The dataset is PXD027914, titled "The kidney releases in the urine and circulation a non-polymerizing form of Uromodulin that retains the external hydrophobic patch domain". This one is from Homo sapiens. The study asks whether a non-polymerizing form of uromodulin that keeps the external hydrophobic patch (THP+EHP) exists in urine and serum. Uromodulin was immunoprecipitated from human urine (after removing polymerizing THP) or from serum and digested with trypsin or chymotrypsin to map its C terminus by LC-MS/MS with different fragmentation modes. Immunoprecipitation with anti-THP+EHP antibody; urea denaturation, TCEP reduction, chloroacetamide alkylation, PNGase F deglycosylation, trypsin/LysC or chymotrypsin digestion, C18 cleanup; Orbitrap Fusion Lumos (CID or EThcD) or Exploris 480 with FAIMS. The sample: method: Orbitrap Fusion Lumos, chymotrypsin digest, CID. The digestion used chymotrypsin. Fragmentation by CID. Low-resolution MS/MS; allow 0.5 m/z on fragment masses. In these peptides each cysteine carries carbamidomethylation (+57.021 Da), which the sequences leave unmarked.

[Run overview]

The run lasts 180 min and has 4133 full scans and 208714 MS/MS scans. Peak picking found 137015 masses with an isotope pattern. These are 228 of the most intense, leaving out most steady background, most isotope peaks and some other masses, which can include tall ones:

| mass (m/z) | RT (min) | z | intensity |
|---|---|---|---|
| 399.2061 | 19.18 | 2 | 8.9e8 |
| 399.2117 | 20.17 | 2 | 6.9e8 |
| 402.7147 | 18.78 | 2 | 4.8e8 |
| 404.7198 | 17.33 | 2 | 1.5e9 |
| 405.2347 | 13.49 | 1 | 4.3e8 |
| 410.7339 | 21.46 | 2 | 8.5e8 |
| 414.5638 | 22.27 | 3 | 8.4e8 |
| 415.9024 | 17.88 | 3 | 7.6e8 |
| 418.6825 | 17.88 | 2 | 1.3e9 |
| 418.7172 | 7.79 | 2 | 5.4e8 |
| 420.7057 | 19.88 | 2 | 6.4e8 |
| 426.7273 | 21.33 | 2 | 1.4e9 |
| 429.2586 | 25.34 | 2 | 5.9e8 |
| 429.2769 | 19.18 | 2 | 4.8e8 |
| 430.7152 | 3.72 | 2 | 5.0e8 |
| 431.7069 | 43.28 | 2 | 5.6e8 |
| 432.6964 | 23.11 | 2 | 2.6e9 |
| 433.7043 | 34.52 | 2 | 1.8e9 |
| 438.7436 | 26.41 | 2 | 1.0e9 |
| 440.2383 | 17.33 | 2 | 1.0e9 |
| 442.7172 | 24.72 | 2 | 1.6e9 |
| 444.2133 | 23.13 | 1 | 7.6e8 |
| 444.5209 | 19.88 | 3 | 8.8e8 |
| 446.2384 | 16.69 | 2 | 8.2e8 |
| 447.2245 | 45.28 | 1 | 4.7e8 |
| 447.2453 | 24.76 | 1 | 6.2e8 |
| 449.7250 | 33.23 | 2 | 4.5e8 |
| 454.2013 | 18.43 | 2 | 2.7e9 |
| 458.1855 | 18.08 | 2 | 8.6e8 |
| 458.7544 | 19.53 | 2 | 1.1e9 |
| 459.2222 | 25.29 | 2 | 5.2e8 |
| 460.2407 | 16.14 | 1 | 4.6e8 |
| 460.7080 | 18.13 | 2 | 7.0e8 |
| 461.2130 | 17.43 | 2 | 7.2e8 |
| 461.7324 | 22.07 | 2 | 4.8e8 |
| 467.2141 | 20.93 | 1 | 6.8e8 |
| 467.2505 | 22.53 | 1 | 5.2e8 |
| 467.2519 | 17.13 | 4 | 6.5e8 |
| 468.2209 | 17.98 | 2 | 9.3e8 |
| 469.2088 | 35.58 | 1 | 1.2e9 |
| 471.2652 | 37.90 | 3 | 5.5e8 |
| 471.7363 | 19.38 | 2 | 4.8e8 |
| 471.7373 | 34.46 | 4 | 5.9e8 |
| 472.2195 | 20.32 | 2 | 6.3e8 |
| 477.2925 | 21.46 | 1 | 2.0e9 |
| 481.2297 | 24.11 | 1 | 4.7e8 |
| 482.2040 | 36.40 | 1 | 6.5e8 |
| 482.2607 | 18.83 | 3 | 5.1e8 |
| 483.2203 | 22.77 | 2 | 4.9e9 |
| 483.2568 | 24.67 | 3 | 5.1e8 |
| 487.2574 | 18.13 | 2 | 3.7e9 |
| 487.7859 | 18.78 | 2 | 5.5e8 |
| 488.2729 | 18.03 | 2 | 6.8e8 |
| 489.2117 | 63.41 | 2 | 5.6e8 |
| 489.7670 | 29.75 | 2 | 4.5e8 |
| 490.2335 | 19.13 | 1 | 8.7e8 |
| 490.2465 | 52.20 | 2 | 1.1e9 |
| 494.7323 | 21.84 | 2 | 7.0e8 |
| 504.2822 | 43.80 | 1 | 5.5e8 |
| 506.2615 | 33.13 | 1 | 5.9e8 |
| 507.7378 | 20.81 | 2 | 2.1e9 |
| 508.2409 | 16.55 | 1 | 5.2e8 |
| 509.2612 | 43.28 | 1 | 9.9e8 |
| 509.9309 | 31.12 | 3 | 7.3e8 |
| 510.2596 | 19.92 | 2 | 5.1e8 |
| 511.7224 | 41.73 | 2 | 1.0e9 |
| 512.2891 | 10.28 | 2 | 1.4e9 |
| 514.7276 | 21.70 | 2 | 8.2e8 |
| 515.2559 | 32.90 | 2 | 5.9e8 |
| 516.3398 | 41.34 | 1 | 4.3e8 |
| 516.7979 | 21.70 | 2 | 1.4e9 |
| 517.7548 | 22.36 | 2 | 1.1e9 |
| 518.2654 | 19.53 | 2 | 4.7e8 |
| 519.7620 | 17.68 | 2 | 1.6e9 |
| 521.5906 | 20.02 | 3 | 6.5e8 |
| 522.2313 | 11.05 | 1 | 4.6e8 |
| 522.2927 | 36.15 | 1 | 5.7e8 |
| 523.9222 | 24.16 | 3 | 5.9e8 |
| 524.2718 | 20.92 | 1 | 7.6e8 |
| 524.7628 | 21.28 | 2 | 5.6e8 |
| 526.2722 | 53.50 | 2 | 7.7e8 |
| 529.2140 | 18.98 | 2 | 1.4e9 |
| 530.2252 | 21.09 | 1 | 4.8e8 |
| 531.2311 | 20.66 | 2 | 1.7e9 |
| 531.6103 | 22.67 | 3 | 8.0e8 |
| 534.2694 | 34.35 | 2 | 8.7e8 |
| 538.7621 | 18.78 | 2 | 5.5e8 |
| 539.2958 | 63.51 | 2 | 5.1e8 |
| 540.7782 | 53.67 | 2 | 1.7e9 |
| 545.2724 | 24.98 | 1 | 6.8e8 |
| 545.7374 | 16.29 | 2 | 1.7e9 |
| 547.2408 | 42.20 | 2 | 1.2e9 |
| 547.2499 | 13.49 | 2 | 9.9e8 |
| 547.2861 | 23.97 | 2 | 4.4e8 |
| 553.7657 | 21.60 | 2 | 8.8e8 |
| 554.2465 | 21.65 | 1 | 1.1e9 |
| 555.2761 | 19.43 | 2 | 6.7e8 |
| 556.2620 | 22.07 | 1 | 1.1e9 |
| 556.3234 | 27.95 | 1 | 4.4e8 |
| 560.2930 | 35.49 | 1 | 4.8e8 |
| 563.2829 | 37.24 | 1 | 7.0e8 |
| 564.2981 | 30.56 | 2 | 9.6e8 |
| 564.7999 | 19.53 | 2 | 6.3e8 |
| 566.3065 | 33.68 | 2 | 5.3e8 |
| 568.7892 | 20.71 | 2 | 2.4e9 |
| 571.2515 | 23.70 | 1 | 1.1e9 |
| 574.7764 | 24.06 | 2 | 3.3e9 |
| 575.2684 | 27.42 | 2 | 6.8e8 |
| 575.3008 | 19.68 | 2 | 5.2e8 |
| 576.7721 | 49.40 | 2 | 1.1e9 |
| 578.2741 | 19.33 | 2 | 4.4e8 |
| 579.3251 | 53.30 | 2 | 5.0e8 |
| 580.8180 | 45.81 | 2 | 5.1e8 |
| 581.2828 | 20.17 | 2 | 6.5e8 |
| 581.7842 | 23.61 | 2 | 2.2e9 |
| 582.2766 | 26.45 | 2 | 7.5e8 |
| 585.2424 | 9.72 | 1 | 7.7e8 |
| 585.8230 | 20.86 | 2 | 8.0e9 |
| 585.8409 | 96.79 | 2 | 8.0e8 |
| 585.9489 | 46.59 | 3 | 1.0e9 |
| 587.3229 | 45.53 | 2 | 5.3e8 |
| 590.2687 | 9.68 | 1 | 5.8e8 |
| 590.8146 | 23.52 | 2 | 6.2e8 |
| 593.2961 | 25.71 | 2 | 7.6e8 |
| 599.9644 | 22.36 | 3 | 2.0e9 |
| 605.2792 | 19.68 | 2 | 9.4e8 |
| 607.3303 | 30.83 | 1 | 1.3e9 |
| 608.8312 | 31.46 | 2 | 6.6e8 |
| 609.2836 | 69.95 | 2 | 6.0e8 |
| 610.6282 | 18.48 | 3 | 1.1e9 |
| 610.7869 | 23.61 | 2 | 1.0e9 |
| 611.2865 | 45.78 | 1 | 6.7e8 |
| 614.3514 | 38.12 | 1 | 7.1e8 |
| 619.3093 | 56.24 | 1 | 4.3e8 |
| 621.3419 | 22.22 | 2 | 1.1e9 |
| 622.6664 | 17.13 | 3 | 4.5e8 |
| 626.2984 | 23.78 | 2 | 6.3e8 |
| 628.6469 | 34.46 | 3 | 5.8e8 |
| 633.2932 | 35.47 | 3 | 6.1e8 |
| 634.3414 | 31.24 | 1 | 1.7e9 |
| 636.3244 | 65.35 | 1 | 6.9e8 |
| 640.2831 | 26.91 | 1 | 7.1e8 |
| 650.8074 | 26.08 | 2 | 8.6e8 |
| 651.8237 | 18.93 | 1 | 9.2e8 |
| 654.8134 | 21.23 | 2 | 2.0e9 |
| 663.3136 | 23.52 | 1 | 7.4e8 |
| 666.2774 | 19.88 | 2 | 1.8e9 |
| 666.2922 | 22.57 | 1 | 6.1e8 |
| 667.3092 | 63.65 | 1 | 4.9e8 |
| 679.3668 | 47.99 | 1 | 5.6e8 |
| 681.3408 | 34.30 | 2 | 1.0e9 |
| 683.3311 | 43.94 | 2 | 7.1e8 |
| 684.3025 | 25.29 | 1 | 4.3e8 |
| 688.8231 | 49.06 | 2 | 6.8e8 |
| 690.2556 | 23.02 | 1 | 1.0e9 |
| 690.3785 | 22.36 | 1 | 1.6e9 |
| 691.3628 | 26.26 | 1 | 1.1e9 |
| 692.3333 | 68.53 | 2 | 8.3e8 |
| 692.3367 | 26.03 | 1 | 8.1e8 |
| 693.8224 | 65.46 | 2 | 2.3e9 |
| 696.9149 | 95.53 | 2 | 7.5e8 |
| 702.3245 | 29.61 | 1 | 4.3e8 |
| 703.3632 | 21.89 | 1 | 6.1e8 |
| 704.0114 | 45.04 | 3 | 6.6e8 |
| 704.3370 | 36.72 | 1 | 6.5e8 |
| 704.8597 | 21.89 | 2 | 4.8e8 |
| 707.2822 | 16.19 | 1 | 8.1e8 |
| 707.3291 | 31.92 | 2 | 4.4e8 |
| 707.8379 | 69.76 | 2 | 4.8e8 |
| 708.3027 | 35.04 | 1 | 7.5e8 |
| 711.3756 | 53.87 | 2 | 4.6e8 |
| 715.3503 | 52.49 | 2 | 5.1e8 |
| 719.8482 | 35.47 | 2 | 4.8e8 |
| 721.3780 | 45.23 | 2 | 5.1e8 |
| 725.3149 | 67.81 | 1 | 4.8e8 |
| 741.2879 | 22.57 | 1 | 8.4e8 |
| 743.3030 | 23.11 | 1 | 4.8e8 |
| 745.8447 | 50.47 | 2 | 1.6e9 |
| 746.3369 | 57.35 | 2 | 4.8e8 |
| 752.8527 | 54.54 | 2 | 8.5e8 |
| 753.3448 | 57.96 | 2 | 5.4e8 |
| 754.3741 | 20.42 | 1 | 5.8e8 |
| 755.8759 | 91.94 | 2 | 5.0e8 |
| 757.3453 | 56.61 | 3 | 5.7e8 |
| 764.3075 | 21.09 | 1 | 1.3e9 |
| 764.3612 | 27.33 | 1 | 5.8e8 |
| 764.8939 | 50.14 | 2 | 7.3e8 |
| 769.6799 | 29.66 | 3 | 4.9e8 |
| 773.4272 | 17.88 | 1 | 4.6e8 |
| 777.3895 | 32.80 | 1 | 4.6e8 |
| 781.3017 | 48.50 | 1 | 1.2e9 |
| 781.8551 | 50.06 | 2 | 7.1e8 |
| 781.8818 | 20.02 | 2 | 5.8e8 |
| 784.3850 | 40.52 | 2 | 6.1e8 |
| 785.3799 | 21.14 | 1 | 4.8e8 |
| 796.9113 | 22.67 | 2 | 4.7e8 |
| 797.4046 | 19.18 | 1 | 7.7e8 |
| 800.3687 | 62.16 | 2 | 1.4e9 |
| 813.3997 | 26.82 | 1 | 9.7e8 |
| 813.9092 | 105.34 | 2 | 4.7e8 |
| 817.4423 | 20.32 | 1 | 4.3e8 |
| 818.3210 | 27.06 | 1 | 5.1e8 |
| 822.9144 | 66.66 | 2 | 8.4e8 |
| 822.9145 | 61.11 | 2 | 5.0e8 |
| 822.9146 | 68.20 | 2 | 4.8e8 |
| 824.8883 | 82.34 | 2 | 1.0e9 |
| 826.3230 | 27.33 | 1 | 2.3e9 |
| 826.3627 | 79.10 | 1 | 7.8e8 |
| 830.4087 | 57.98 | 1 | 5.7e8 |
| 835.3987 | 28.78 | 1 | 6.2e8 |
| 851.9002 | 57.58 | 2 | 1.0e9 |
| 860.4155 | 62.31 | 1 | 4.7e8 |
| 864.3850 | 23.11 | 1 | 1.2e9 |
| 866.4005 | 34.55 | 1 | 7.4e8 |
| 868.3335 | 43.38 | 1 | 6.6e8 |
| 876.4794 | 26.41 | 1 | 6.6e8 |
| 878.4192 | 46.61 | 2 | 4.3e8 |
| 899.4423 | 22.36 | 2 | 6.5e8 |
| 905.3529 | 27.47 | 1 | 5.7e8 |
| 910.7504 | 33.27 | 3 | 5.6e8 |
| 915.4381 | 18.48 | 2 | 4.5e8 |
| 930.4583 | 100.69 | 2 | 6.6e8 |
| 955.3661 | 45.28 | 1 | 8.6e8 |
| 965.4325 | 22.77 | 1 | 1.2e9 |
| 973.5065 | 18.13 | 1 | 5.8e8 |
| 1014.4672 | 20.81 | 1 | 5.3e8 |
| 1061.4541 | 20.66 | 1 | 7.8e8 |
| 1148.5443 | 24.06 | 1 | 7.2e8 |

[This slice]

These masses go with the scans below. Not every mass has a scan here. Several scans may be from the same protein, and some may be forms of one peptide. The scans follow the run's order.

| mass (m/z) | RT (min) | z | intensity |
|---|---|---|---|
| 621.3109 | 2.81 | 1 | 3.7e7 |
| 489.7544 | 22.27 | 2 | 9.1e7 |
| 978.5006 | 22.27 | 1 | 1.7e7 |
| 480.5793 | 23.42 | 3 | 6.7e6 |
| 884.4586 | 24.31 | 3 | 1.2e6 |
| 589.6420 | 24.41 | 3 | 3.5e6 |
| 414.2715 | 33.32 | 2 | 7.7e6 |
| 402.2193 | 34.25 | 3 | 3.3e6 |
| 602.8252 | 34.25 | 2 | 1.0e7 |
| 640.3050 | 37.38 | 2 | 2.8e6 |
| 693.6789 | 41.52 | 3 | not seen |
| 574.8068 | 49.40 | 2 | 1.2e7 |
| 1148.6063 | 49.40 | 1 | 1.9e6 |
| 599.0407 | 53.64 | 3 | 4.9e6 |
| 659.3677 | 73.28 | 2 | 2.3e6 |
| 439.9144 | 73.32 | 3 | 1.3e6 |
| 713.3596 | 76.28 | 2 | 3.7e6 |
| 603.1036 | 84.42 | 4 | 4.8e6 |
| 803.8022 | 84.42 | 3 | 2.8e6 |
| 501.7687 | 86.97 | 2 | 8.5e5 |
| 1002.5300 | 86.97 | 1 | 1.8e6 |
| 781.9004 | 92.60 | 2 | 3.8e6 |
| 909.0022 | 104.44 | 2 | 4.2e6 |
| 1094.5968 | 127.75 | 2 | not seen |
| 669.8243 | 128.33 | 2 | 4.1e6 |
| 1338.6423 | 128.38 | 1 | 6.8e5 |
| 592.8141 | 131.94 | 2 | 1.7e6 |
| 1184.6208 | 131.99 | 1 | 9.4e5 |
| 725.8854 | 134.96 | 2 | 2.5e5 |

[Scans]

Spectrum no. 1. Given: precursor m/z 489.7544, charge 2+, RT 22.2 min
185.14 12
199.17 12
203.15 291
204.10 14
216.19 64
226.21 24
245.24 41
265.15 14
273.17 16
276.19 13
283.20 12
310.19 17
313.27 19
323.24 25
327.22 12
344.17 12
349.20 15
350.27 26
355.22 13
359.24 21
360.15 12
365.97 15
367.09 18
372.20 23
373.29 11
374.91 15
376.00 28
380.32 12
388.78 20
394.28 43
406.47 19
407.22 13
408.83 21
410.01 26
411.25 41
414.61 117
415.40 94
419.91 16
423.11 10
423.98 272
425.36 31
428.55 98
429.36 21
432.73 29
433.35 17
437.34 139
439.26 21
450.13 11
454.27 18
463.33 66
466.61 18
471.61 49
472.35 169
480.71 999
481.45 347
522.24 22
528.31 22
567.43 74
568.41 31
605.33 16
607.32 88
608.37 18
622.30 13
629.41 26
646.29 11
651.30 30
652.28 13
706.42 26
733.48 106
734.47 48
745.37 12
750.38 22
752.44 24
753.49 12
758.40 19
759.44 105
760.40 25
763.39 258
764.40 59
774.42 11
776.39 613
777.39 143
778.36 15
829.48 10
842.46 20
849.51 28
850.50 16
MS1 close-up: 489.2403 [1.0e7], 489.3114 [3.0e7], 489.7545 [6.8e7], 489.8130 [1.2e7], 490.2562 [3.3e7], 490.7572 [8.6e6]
Putative peptide: TNGVRTFPS (very strong, 99%)
Matched peaks:
480.71: prec-H2O++
776.39: b7
203.15: y2
763.39: y7
777.39: b7 isotope
437.34: b8++
759.44: b7-NH3
607.32: y5
216.19: b2
764.40: y7 isotope
245.24: a3
350.27: y3
629.41: b6
706.42: y6
760.40: b7-NH3 isotope
372.20: b4
528.31: b5
439.26: y8++
608.37: y5 isotope

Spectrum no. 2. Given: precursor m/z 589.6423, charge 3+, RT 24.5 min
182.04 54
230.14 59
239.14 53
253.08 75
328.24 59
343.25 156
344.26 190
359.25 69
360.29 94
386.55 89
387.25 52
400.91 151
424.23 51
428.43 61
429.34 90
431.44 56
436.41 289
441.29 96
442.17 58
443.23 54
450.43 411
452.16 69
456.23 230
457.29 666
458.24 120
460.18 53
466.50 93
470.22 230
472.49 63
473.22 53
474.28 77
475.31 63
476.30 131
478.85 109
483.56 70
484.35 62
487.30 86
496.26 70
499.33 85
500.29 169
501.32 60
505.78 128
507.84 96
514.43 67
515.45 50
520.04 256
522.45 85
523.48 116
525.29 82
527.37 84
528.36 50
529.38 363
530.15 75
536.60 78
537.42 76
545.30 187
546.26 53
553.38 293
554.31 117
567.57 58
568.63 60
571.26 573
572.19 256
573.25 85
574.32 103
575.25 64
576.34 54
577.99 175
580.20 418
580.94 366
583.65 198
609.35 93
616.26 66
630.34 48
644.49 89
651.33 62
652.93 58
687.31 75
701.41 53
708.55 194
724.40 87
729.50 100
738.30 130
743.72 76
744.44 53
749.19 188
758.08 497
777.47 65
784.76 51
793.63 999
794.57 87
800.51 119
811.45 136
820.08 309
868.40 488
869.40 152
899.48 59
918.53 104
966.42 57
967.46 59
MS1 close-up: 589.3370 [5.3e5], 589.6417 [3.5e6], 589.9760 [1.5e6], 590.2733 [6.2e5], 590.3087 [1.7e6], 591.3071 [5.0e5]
Putative peptide: KGCKVVGAVGSDEKVAY (very strong, 99%)
Matched peaks:
793.63: b16++
457.29: b4-NH3
758.08: b15++
868.40: y8
580.20: b12++
450.43: b9++
529.38: b16+++
820.08: y16++
520.04: y10++
456.23: b4-H2O
583.65: prec-H2O+++
708.55: b14++
869.40: y8 isotope
400.91: b8++
811.45: y7
458.24: b4-NH3 isotope
800.51: b8
478.85: b10++
729.50: b7
609.35: y5
644.49: b13++
724.40: y6
522.45: b11++
474.28: b4
253.08: y2
967.46: y9
899.48: b9
182.04: y1

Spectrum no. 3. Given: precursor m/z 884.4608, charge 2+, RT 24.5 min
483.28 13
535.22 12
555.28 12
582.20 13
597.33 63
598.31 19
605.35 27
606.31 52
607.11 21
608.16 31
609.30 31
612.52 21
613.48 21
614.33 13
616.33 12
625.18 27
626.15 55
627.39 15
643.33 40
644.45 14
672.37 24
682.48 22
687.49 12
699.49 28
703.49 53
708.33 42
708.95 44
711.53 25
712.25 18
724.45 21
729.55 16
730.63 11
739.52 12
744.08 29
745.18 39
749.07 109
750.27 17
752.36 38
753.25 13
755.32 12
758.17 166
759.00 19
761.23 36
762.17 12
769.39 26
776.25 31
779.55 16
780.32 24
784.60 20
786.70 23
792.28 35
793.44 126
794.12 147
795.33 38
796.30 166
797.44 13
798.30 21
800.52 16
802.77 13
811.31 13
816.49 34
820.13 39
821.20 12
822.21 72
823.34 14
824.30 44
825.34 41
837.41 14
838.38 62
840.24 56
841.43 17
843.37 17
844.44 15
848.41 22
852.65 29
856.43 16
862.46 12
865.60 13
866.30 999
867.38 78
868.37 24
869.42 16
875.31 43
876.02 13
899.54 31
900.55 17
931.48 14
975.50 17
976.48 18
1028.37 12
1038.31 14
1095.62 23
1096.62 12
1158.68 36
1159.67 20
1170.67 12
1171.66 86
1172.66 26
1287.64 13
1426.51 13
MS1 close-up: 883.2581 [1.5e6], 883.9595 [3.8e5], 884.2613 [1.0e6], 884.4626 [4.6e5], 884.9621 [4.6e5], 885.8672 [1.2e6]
Putative peptide: KGCKVVGAVGSDEKVAY at M+1 (very strong, 99%)
Matched peaks:
758.17: b15++
793.44: y7-H2O or b16++
749.07: b15-H2O++
1158.68: b12
609.30: y5
899.54: b9
672.37: b6
1095.62: y11
724.45: y6
1159.67: b12 isotope
900.55: b9 isotope
1096.62: y11 isotope

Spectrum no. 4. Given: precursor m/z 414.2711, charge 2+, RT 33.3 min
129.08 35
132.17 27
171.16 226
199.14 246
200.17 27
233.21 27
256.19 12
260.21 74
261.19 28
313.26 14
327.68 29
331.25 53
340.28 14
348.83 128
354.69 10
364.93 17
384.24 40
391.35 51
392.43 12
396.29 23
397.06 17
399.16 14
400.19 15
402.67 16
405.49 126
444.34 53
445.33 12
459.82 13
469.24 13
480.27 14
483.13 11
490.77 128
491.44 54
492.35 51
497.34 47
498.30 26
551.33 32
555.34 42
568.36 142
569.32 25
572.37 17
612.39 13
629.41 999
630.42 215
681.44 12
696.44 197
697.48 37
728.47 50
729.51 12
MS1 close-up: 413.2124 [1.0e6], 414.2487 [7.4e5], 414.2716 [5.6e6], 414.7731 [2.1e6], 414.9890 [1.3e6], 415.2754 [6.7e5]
Putative peptide: VVGQIAKL (very strong, 99%)
Matched peaks:
629.41: y6
199.14: b2
171.16: a2
630.42: y6 isotope
696.44: b7
568.36: b6
348.83: b7++
405.49: prec-H2O++
260.21: y2
331.25: y3
444.34: y4
728.47: y7
497.34: b5
555.34: y5-NH3
384.24: b4
697.48: b7 isotope
551.33: b6-NH3
132.17: y1
569.32: b6 isotope
729.51: y7 isotope
445.33: y4 isotope

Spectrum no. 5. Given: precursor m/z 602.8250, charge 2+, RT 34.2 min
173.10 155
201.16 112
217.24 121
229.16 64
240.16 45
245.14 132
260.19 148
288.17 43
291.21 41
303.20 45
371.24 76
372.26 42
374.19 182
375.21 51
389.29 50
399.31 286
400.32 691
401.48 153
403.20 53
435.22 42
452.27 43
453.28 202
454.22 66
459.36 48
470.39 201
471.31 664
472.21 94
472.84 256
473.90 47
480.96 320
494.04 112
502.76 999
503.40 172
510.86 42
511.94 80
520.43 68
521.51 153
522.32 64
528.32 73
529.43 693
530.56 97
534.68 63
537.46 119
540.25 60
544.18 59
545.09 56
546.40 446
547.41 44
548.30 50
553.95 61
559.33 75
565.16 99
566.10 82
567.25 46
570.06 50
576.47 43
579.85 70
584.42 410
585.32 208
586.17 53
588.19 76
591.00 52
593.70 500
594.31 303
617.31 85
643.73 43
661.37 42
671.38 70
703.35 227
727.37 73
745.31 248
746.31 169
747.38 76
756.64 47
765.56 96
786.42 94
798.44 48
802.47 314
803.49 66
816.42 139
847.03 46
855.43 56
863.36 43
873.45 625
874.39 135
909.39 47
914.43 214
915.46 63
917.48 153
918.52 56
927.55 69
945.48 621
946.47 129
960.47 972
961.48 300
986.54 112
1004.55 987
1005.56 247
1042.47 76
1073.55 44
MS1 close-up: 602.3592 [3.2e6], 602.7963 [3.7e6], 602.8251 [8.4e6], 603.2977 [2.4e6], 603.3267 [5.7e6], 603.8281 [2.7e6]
Putative peptide: SISDGKDLEKL (very strong, 99%)
Matched peaks:
502.76: y9++
1004.55: y9
945.48: b9
593.70: prec-H2O++
802.47: y7
1005.56: y9 isotope
703.35: b7
173.10: a2
917.48: y8
260.19: y2 or a3
816.42: b8
946.47: b9 isotope
537.46: b10++
201.16: b2
986.54: y9-H2O
617.31: y5
371.24: y3-H2O
559.33: y10++
727.37: y6-H2O
927.55: b9-H2O
803.49: y7 isotope
918.52: y8 isotope
403.20: b4
389.29: y3
798.44: b8-H2O
1073.55: b10
288.17: b3

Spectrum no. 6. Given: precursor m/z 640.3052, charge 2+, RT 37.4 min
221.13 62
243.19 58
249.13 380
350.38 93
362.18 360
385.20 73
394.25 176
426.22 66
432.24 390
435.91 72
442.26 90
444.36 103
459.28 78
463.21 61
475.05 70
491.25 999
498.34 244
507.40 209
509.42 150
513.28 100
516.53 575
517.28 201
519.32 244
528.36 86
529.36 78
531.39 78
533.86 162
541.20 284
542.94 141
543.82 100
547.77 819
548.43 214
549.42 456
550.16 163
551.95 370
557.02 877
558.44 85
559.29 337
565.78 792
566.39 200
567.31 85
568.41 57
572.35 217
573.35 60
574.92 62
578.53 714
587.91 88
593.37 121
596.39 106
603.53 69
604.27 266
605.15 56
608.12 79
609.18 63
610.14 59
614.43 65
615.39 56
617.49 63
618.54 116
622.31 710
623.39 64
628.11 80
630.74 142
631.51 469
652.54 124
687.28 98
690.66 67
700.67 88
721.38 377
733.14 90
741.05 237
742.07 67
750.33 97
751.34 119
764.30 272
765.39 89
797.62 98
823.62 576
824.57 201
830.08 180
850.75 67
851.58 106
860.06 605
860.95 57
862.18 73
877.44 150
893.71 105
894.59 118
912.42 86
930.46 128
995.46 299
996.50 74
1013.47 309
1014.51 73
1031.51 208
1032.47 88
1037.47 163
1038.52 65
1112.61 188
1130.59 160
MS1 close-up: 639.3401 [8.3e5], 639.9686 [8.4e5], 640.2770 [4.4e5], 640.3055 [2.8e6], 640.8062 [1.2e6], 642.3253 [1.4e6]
Putative peptide: EICGVKGGETVM (very strong, 99%)
Matched peaks:
565.78: b11++
516.53: b10++
631.51: prec-H2O++
432.24: a4
249.13: y2
721.38: y7
559.29: b5
1013.47: b10-H2O
541.20: b5-H2O
519.32: y10++ or y5-NH3
1031.51: b10
1112.61: b11-H2O
1037.47: y10
1130.59: b11
877.44: y9
930.46: b9
593.37: y6
687.28: b6
350.38: y3
442.26: b4-H2O
1032.47: b10 isotope
912.42: b9-H2O
531.39: a5
385.20: b3-H2O
1038.52: y10 isotope
243.19: b2

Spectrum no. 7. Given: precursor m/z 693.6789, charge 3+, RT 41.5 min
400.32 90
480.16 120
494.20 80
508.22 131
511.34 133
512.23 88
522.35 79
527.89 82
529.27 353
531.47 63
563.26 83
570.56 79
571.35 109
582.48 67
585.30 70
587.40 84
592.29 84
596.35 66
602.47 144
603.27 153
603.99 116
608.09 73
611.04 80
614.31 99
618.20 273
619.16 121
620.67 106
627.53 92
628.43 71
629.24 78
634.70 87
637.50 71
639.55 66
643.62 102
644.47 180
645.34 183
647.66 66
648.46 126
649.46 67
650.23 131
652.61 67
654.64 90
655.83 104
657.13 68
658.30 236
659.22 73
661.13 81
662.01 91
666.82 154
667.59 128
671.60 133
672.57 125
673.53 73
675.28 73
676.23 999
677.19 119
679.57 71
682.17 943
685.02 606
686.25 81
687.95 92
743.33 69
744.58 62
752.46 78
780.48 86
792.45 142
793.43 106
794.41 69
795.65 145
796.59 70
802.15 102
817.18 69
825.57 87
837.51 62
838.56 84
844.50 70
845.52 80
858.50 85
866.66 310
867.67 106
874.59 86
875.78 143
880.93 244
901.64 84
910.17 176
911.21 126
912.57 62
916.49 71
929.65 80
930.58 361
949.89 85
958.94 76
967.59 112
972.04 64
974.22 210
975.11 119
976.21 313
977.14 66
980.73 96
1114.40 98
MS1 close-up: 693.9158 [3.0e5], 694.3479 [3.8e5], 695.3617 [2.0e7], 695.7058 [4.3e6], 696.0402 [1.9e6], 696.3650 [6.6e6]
Putative peptide: KEGDTMMGQQVAKVVESKN (very strong, 99%)
Matched peaks:
976.21: y18++
866.66: b16++
974.22: b18++
910.17: b17++
603.27: b11++
802.15: b15++
687.95: prec-H2O+++
825.57: y15++
874.59: y8
752.46: b14++
675.28: y6

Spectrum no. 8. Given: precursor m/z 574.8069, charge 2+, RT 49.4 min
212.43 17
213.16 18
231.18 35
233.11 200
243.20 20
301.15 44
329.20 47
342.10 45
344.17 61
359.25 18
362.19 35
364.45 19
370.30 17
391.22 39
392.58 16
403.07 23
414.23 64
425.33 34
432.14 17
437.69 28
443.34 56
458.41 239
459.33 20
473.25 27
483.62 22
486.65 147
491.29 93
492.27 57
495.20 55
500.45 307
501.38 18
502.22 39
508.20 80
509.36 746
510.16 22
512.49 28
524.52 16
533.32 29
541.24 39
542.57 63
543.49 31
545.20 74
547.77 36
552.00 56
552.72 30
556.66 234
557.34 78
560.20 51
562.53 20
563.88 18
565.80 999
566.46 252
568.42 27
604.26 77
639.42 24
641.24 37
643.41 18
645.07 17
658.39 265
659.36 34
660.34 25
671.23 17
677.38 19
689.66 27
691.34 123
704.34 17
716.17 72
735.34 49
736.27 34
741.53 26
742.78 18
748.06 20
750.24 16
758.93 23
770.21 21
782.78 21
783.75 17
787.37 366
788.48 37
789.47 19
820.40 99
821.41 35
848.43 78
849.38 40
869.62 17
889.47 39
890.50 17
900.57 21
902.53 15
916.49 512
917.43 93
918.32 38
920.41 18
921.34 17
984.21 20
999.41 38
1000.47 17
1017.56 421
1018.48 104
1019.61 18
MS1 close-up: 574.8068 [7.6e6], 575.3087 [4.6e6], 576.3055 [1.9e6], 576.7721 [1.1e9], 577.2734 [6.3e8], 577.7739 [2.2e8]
Putative peptide: KTVESLEETL (very strong, 99%)
Matched peaks:
565.80: prec-H2O++
509.36: b9++
916.49: b8
1017.56: b9
787.37: b7
500.45: b9-H2O++
658.39: b6
458.41: b4
233.11: y2
691.34: y6
1018.48: b9 isotope
820.40: y7
491.29: y4
917.43: b8 isotope
604.26: y5
545.20: b5
344.17: y3-H2O
329.20: b3
301.15: a3
999.41: b9-H2O
788.48: b7 isotope
821.41: y7 isotope
362.19: y3
659.36: b6 isotope
473.25: y4-H2O
459.33: b4 isotope

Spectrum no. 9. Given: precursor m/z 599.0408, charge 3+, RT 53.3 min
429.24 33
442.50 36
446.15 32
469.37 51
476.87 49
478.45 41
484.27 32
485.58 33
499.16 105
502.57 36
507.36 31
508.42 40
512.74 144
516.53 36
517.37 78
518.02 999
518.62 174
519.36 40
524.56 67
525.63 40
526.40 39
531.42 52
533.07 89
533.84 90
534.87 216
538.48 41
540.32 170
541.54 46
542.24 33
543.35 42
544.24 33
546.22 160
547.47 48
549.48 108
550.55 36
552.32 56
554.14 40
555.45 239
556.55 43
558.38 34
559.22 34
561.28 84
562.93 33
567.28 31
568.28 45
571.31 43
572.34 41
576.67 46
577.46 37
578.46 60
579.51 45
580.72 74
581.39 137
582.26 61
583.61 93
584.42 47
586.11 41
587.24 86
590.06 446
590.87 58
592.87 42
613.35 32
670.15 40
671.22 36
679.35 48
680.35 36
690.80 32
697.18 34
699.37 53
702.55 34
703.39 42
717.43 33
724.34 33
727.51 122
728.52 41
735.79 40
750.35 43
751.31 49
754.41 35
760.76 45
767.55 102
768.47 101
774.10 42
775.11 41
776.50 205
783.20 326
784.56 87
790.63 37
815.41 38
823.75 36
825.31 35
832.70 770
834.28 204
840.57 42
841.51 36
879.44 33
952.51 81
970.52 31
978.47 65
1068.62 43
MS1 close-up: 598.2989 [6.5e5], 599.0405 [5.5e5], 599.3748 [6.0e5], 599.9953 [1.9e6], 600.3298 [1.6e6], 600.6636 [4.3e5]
Putative peptide: KVVESKNVALPKGTIVL (very strong, 99%)
Matched peaks:
832.70: b16++
783.20: b15++
555.45: b16+++
534.87: b10++
834.28: y16++
727.51: y7
767.55: b7-H2O
583.61: b11++
784.56: y15++
1068.62: b10
543.35: b5
840.57: y8
728.52: y7 isotope

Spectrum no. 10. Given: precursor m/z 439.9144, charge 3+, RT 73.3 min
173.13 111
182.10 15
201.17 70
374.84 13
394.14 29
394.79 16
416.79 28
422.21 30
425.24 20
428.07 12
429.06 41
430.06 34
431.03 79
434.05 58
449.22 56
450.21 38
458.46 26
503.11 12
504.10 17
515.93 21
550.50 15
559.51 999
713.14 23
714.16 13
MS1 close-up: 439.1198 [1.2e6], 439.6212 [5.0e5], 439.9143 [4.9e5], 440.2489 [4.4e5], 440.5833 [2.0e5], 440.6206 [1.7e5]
Putative peptide: SISDGKDLEKLL (strong, 90%)
Matched peaks:
559.51: y10++
173.13: a2
201.17: b2
434.05: prec-H2O+++
458.46: y8++
515.93: y9++

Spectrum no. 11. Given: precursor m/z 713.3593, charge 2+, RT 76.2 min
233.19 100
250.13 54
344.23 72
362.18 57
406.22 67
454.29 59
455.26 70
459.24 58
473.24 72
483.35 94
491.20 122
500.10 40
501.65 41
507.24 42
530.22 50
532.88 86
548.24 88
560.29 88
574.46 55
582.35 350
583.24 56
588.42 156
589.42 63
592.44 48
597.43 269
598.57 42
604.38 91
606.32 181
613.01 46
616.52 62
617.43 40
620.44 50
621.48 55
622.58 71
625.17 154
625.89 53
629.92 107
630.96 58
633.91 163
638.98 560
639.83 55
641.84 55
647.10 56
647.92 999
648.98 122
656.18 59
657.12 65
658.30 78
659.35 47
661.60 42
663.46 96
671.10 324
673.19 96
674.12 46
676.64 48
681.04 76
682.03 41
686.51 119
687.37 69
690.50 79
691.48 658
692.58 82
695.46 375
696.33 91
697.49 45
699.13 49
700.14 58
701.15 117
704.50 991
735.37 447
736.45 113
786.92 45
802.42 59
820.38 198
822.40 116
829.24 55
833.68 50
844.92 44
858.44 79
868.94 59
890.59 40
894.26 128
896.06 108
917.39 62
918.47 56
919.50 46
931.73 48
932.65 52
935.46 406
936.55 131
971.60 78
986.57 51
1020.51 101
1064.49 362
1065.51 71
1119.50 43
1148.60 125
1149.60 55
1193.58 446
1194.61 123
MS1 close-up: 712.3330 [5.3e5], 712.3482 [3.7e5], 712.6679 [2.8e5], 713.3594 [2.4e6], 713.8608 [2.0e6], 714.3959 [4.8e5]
Compared with scan 8, this peptide measures about 277.10 Da heavier. Shared peaks include that scan's y2, y3, y4, y5, y6 and y7. Shifted by that mass: that scan's b3 to 606.32 (b5 here), b4 to 735.37 (b6 here), b5 to 822.40 (b7 here), b6 to 935.46 (b8 here), b7 to 1064.49 (b9 here).
Putative peptide: NYKTVESLEETL (very strong, 99%)
Matched peaks:
647.92: b11++
704.50: prec-H2O++
691.48: y6
735.37: b6
1193.58: b10
935.46: b8
1064.49: b9
597.43: b10++
820.38: y7
606.32: b5
588.42: b5-H2O or b10-H2O++
936.55: b8 isotope
1148.60: y10
1194.61: b10 isotope
491.20: y4
822.40: b7
736.45: b6 isotope
1020.51: y9
233.19: y2
604.38: y5
532.88: b9++
692.58: y6 isotope
344.23: y3-H2O
473.24: y4-H2O
1065.51: b9 isotope
406.22: b3
917.39: b8-H2O
802.42: y7-H2O
362.18: y3
1149.60: y10 isotope
250.13: a2
507.24: b4

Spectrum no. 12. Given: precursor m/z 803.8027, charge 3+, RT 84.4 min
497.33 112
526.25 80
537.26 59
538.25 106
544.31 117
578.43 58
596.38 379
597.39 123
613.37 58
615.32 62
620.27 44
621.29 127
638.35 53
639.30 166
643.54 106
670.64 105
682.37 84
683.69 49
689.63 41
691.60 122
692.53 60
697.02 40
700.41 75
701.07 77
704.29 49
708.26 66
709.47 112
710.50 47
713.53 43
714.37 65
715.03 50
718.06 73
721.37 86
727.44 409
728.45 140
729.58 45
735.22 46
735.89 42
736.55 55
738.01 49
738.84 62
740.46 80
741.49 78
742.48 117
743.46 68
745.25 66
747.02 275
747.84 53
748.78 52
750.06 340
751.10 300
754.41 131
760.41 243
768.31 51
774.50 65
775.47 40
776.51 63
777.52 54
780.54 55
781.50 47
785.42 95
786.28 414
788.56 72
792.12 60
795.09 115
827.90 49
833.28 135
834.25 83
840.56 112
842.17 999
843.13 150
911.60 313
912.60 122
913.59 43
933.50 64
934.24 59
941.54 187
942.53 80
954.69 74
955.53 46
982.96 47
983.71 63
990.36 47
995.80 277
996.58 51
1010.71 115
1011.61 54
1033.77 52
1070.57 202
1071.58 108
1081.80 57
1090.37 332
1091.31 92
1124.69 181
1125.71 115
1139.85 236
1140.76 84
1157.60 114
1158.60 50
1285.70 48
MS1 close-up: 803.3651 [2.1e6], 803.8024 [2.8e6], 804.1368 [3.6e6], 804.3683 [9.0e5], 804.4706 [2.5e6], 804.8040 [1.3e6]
Relative to scan 9, the neutral mass is about 614.29 Da heavier. Shared peaks include that scan's y7 and y8. Shifted by that mass, divided by the ion's charge: scan 9's b5 to 1157.60 (b11 here), b10++ to 842.17 (b16++ here), b15++ to 1090.37 (b21++ here).
Putative peptide: MGQQVAKVVESKNVALPKGTIVL (very strong, 99%)
Matched peaks:
842.17: b16++
727.44: y7
750.06: b14++
1090.37: b21++
911.60: y9
760.41: y22+++ or b22+++
1139.85: y22++ or b22++
1070.57: b10
941.54: b9
1124.69: y11
728.45: y7 isotope
691.60: b13-H2O++
912.60: y9 isotope
544.31: b5
1010.71: y10
1125.71: y11 isotope
1157.60: b11
709.47: y7-H2O
840.56: y8
1071.58: b10 isotope
643.54: b12++
670.64: y13++
785.42: b15++
526.25: b5-H2O
942.53: b9 isotope
700.41: b13++
615.32: b6
613.37: y6-NH3
1011.61: y10 isotope
1158.60: b11 isotope
1285.70: b12

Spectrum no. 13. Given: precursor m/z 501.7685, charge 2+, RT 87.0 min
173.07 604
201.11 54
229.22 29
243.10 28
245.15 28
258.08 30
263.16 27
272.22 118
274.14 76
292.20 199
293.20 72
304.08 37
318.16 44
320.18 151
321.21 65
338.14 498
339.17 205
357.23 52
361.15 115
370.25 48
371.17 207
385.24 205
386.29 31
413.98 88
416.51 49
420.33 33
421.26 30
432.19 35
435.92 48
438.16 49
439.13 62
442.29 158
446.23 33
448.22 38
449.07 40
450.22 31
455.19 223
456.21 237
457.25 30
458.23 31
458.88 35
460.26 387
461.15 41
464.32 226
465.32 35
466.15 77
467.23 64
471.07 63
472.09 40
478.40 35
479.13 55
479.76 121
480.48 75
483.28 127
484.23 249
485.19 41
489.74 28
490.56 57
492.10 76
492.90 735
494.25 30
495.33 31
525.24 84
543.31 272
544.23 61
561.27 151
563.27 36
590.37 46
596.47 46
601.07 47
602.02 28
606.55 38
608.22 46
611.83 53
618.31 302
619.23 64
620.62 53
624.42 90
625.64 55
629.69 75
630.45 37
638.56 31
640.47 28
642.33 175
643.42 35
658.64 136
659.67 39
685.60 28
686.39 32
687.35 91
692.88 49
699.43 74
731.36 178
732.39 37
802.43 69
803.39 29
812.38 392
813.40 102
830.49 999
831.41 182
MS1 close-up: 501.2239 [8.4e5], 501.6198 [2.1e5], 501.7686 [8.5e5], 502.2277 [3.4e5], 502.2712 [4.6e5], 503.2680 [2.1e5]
Putative peptide: SLALGTVGMPG (very strong, 99%)
Matched peaks:
830.49: b9
492.90: prec-H2O++
173.07: y2
812.38: b9-H2O
460.26: y5
618.31: y7
543.31: b6
385.24: b4
831.41: b9 isotope
731.36: y8
642.33: b7
442.29: b5
561.27: y6
272.22: b3
361.15: y4
813.40: b9-H2O isotope
624.42: b7-H2O
525.24: b6-H2O
699.43: b8
619.23: y7 isotope
544.23: b6 isotope
201.11: b2
357.23: a4
461.15: y5 isotope
732.39: y8 isotope
304.08: y3
643.42: b7 isotope
386.29: b4 isotope

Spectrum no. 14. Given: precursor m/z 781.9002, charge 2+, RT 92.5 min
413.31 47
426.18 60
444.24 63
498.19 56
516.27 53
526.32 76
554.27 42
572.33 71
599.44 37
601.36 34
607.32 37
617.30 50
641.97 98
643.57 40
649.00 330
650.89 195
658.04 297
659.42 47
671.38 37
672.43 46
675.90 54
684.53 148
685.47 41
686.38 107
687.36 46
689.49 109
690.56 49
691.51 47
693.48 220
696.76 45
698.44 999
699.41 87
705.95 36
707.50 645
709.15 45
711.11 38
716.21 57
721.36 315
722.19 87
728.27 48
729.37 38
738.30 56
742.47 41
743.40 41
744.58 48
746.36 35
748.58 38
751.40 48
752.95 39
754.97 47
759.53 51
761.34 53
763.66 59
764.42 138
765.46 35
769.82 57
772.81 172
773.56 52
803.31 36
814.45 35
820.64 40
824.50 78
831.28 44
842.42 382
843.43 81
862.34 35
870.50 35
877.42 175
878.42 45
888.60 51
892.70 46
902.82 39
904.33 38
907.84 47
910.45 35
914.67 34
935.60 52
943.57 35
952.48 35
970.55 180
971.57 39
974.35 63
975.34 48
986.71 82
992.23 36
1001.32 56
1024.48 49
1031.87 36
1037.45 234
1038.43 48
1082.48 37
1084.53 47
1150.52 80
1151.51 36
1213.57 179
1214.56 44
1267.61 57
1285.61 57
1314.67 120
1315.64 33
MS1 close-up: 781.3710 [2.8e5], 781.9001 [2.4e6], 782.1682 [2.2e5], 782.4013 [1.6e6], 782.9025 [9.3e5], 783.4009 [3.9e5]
Against scan 6, the neutral mass is about 283.19 Da heavier. Shared peaks include scan 6's y7, y9 and y10. Shifted by that mass: that scan's b2 to 526.32 (b5 here), b5 to 842.42 (b8 here), b6 to 970.55 (b9 here), b9 to 1213.57 (b12 here), b10 to 1314.67 (b13 here).
Putative peptide: GLLEICGVKGGETVM (very strong, 99%)
Matched peaks:
698.44: b14-H2O++
707.50: b14++
842.42: b8
649.00: b13-H2O++
721.36: y7
658.04: b13++
1037.45: y10
970.55: b9
1213.57: b12
877.42: y9
772.81: prec-H2O++
1314.67: b13
686.38: b6
722.19: y7 isotope
843.43: b8 isotope
1150.52: y11
824.50: b8-H2O
526.32: b5
1038.43: y10 isotope
1084.53: b11
413.31: b4
687.36: b6 isotope
878.42: y9 isotope
1214.56: b12 isotope
743.40: b7
971.57: b9 isotope
1151.51: y11 isotope
952.48: b9-H2O
1315.64: b13 isotope

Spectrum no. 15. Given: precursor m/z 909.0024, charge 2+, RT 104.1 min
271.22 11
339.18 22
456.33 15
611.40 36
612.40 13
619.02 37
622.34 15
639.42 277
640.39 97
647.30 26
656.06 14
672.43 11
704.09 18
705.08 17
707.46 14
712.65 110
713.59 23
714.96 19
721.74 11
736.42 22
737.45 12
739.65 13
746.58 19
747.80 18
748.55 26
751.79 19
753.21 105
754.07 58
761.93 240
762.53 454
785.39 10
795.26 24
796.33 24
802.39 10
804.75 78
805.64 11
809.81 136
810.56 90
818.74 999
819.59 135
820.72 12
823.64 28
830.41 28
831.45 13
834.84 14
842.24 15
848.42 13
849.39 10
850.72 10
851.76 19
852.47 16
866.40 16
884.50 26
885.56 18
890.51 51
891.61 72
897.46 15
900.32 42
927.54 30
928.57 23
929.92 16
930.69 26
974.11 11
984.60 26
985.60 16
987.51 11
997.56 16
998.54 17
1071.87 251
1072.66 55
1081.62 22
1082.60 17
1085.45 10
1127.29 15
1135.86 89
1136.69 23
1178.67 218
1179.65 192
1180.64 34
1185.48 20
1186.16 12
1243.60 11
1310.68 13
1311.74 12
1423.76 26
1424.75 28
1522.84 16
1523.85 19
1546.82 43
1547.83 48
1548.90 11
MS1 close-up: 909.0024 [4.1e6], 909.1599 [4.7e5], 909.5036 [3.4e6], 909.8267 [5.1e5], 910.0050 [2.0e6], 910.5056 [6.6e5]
Putative peptide: NRTGPLPPGPPPEIVIY (very strong, 99%)
Matched peaks:
818.74: b16++
639.42: b6
761.93: b15++
1178.67: y11
1179.65: y11 isotope
712.65: b14++
640.39: b6 isotope
890.51: b9
1547.83: y15 isotope
1546.82: y15
611.40: a6
927.54: y8
1424.75: b14 isotope
830.41: y7
1423.76: b14
984.60: y9
1081.62: y10
736.42: b7
1082.60: y10 isotope
985.60: y9 isotope
831.45: y7 isotope
737.45: b7 isotope

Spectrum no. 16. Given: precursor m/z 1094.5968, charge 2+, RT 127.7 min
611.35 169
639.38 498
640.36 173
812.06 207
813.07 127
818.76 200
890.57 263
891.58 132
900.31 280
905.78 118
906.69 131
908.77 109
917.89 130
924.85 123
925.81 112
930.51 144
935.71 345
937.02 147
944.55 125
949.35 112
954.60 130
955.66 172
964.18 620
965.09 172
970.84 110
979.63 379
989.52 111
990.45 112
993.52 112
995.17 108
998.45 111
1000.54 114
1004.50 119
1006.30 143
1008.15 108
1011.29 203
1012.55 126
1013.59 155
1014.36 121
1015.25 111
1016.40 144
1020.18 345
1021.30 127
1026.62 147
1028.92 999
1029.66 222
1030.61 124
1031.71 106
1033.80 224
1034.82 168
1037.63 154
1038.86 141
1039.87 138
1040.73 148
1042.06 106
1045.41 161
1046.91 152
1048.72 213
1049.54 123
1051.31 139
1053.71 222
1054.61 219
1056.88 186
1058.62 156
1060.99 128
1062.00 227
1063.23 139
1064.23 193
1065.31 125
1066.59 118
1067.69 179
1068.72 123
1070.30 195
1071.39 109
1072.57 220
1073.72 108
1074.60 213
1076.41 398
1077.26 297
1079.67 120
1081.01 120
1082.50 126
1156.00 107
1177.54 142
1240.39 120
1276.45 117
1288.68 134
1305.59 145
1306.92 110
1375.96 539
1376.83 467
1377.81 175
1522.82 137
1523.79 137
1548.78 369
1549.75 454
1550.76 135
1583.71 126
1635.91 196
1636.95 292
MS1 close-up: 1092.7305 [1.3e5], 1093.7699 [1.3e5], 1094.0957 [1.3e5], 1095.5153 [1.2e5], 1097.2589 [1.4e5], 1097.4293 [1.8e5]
Putative peptide: NRTGPLPPGPPPEIVIYQEL at M+1 (moderate, 80%) or none of these (very weak, 20%)
Matched peaks:
1028.92: b19++
964.18: b18++
639.38: b6
1548.78: y14
890.57: b9
1635.91: b16
640.36: b6 isotope
611.35: a6
1522.82: b15
1523.79: b15 isotope
891.58: b9 isotope
1066.59: b11-H2O

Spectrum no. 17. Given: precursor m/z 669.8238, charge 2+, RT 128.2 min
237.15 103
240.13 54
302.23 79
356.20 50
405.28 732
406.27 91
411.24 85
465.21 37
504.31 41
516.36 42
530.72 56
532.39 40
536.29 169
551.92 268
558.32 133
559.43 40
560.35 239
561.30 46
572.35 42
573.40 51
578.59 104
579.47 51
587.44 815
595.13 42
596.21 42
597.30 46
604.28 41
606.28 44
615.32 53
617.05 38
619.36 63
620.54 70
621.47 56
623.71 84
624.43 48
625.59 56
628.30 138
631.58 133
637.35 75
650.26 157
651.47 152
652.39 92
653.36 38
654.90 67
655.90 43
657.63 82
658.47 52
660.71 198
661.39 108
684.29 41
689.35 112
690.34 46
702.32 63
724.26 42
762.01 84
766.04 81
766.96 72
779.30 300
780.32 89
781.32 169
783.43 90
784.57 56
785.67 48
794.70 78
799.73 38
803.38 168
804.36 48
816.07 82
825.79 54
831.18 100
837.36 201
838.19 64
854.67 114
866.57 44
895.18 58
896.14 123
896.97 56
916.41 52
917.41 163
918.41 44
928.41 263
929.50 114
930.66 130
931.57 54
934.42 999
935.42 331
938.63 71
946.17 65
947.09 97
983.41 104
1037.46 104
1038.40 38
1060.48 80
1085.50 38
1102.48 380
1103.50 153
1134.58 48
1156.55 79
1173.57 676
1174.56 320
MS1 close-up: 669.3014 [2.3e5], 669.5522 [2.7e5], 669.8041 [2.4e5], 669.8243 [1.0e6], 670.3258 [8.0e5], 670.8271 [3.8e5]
Putative peptide: IIEGFENMPAAF (very strong, 99%)
Matched peaks:
934.42: b8
405.28: y4
1173.57: b11
1102.48: b10
935.42: b8 isotope
1174.56: b11 isotope
779.30: y7
560.35: b5
660.71: prec-H2O++
536.29: y5
803.38: b7
917.41: b8-NH3
650.26: y6
1103.50: b10 isotope
689.35: b6
983.41: y9
237.15: y2
406.27: y4 isotope
780.32: y7 isotope
1156.55: b11-NH3
916.41: b8-H2O
356.20: b3
804.36: b7 isotope
690.34: b6 isotope
561.30: b5 isotope
918.41: b8-NH3 isotope
532.39: a5
1085.50: b10-NH3

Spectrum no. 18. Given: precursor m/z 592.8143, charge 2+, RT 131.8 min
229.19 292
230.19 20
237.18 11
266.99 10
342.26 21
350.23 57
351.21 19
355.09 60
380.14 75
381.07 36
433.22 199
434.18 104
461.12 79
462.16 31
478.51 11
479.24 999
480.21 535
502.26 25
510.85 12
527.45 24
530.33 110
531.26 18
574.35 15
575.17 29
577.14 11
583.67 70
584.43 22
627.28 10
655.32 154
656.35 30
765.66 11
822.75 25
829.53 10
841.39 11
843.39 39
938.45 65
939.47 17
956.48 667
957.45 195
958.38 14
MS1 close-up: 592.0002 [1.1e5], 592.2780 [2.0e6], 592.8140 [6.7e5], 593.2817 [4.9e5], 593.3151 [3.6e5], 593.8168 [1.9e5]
Putative peptide: LTEWPDTIPL (very strong, 99%)
Matched peaks:
956.48: b8
229.19: y2
957.45: b8 isotope
655.32: y6
530.33: b4
938.45: b8-H2O
843.39: b7
656.35: y6 isotope
502.26: a4
342.26: y3
531.26: b4 isotope
939.47: b8-H2O isotope

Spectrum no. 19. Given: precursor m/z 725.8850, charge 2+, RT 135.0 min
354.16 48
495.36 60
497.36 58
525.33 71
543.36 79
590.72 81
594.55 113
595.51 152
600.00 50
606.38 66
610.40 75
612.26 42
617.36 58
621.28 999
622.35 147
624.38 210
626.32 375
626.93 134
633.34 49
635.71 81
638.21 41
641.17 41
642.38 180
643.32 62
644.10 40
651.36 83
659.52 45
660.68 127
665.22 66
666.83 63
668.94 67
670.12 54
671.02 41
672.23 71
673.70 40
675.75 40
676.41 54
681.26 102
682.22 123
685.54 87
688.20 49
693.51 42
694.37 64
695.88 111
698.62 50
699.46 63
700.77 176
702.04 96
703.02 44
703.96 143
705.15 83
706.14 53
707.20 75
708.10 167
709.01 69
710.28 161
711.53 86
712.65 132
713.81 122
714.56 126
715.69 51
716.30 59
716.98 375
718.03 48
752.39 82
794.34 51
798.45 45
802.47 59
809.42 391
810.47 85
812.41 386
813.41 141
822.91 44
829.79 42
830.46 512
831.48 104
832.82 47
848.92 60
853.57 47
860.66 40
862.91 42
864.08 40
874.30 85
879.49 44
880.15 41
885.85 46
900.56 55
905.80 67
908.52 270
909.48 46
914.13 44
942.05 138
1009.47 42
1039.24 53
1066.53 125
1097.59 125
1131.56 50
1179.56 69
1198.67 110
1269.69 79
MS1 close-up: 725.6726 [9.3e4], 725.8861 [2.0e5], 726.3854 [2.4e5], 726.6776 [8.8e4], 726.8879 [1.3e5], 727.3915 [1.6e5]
Against scan 13, the neutral mass is about 448.23 Da heavier. Recurring here: scan 13's b6, b7, b8 and b9. Shifted by that mass: scan 13's y2 to 621.28 (y6 here), y3 to 752.39 (y7 here), y4 to 809.42 (y8 here), y5 to 908.52 (y9 here), y6 to 1009.47 (y10 here).
Putative peptide: SLALGTVGMPGLTAY (very strong, 99%)
Matched peaks:
621.28: y6
830.46: b9
809.42: y8
812.41: b9-H2O
716.98: prec-H2O++
908.52: y9
624.38: b7-H2O
642.38: b7
622.35: y6 isotope
813.41: b9-H2O isotope
1066.53: y11
1097.59: b12
1198.67: b13
831.48: b9 isotope
810.47: y8 isotope
752.39: y7
543.36: b6
1269.69: b14
525.33: b6-H2O
1179.56: y12
699.46: b8
643.32: b7 isotope
802.47: a9
354.16: y3
1009.47: y10

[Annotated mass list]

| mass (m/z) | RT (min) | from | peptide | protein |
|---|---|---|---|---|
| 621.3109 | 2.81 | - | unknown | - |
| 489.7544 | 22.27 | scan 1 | TNGVRTFPS | - |
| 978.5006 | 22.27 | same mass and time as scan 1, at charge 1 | TNGVRTFPS | - |
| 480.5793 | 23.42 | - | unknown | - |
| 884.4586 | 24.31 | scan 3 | KGCKVVGAVGSDEKVAY at M+1 | PTGR1 |
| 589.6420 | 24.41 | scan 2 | KGCKVVGAVGSDEKVAY | PTGR1 |
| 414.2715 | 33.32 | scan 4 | VVGQIAKL | PTGR1 |
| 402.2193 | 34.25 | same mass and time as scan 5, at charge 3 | SISDGKDLEKL | PTGR1 |
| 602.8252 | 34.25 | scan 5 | SISDGKDLEKL | PTGR1 |
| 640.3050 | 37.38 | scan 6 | EICGVKGGETVM | PTGR1 |
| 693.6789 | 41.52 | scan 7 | KEGDTMMGQQVAKVVESKN | PTGR1 |
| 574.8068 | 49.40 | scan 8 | KTVESLEETL | PTGR1 |
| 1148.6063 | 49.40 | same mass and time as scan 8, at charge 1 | KTVESLEETL | PTGR1 |
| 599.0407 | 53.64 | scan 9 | KVVESKNVALPKGTIVL | PTGR1 |
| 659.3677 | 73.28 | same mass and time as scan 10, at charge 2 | SISDGKDLEKLL | PTGR1 |
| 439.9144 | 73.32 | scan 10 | SISDGKDLEKLL | PTGR1 |
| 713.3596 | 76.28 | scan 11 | NYKTVESLEETL | PTGR1 |
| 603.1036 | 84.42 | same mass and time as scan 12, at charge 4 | MGQQVAKVVESKNVALPKGTIVL | PTGR1 |
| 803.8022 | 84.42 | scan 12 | MGQQVAKVVESKNVALPKGTIVL | PTGR1 |
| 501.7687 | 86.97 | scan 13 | SLALGTVGMPG | PTGR1 |
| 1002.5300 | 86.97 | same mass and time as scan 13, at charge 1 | SLALGTVGMPG | PTGR1 |
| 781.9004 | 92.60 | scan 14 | GLLEICGVKGGETVM | PTGR1 |
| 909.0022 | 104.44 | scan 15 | NRTGPLPPGPPPEIVIY | PTGR1 |
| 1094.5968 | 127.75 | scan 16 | NRTGPLPPGPPPEIVIYQEL at M+1 (uncertain) | PTGR1, if the peptide is right |
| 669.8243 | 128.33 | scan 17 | IIEGFENMPAAF | PTGR1 |
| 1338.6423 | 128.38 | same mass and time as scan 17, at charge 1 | IIEGFENMPAAF | PTGR1 |
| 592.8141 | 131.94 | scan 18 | LTEWPDTIPL | PTGR1 |
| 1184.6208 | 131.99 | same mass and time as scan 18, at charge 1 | LTEWPDTIPL | PTGR1 |
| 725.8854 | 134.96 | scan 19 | SLALGTVGMPGLTAY | PTGR1 |

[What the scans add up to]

- Scans 2, 3, 4, 5, 6, 7, 8, 9, 10, 11, 12, 13, 14, 15, 17, 18 and 19: 16 peptides of Prostaglandin reductase 1 (PTGR1, Q14914). These scans cover residues 58-86, 95-130, 132-146, 157-181, 192-203, 246-262 and 302-313 of its 329 residues. Scan 16 may belong here too.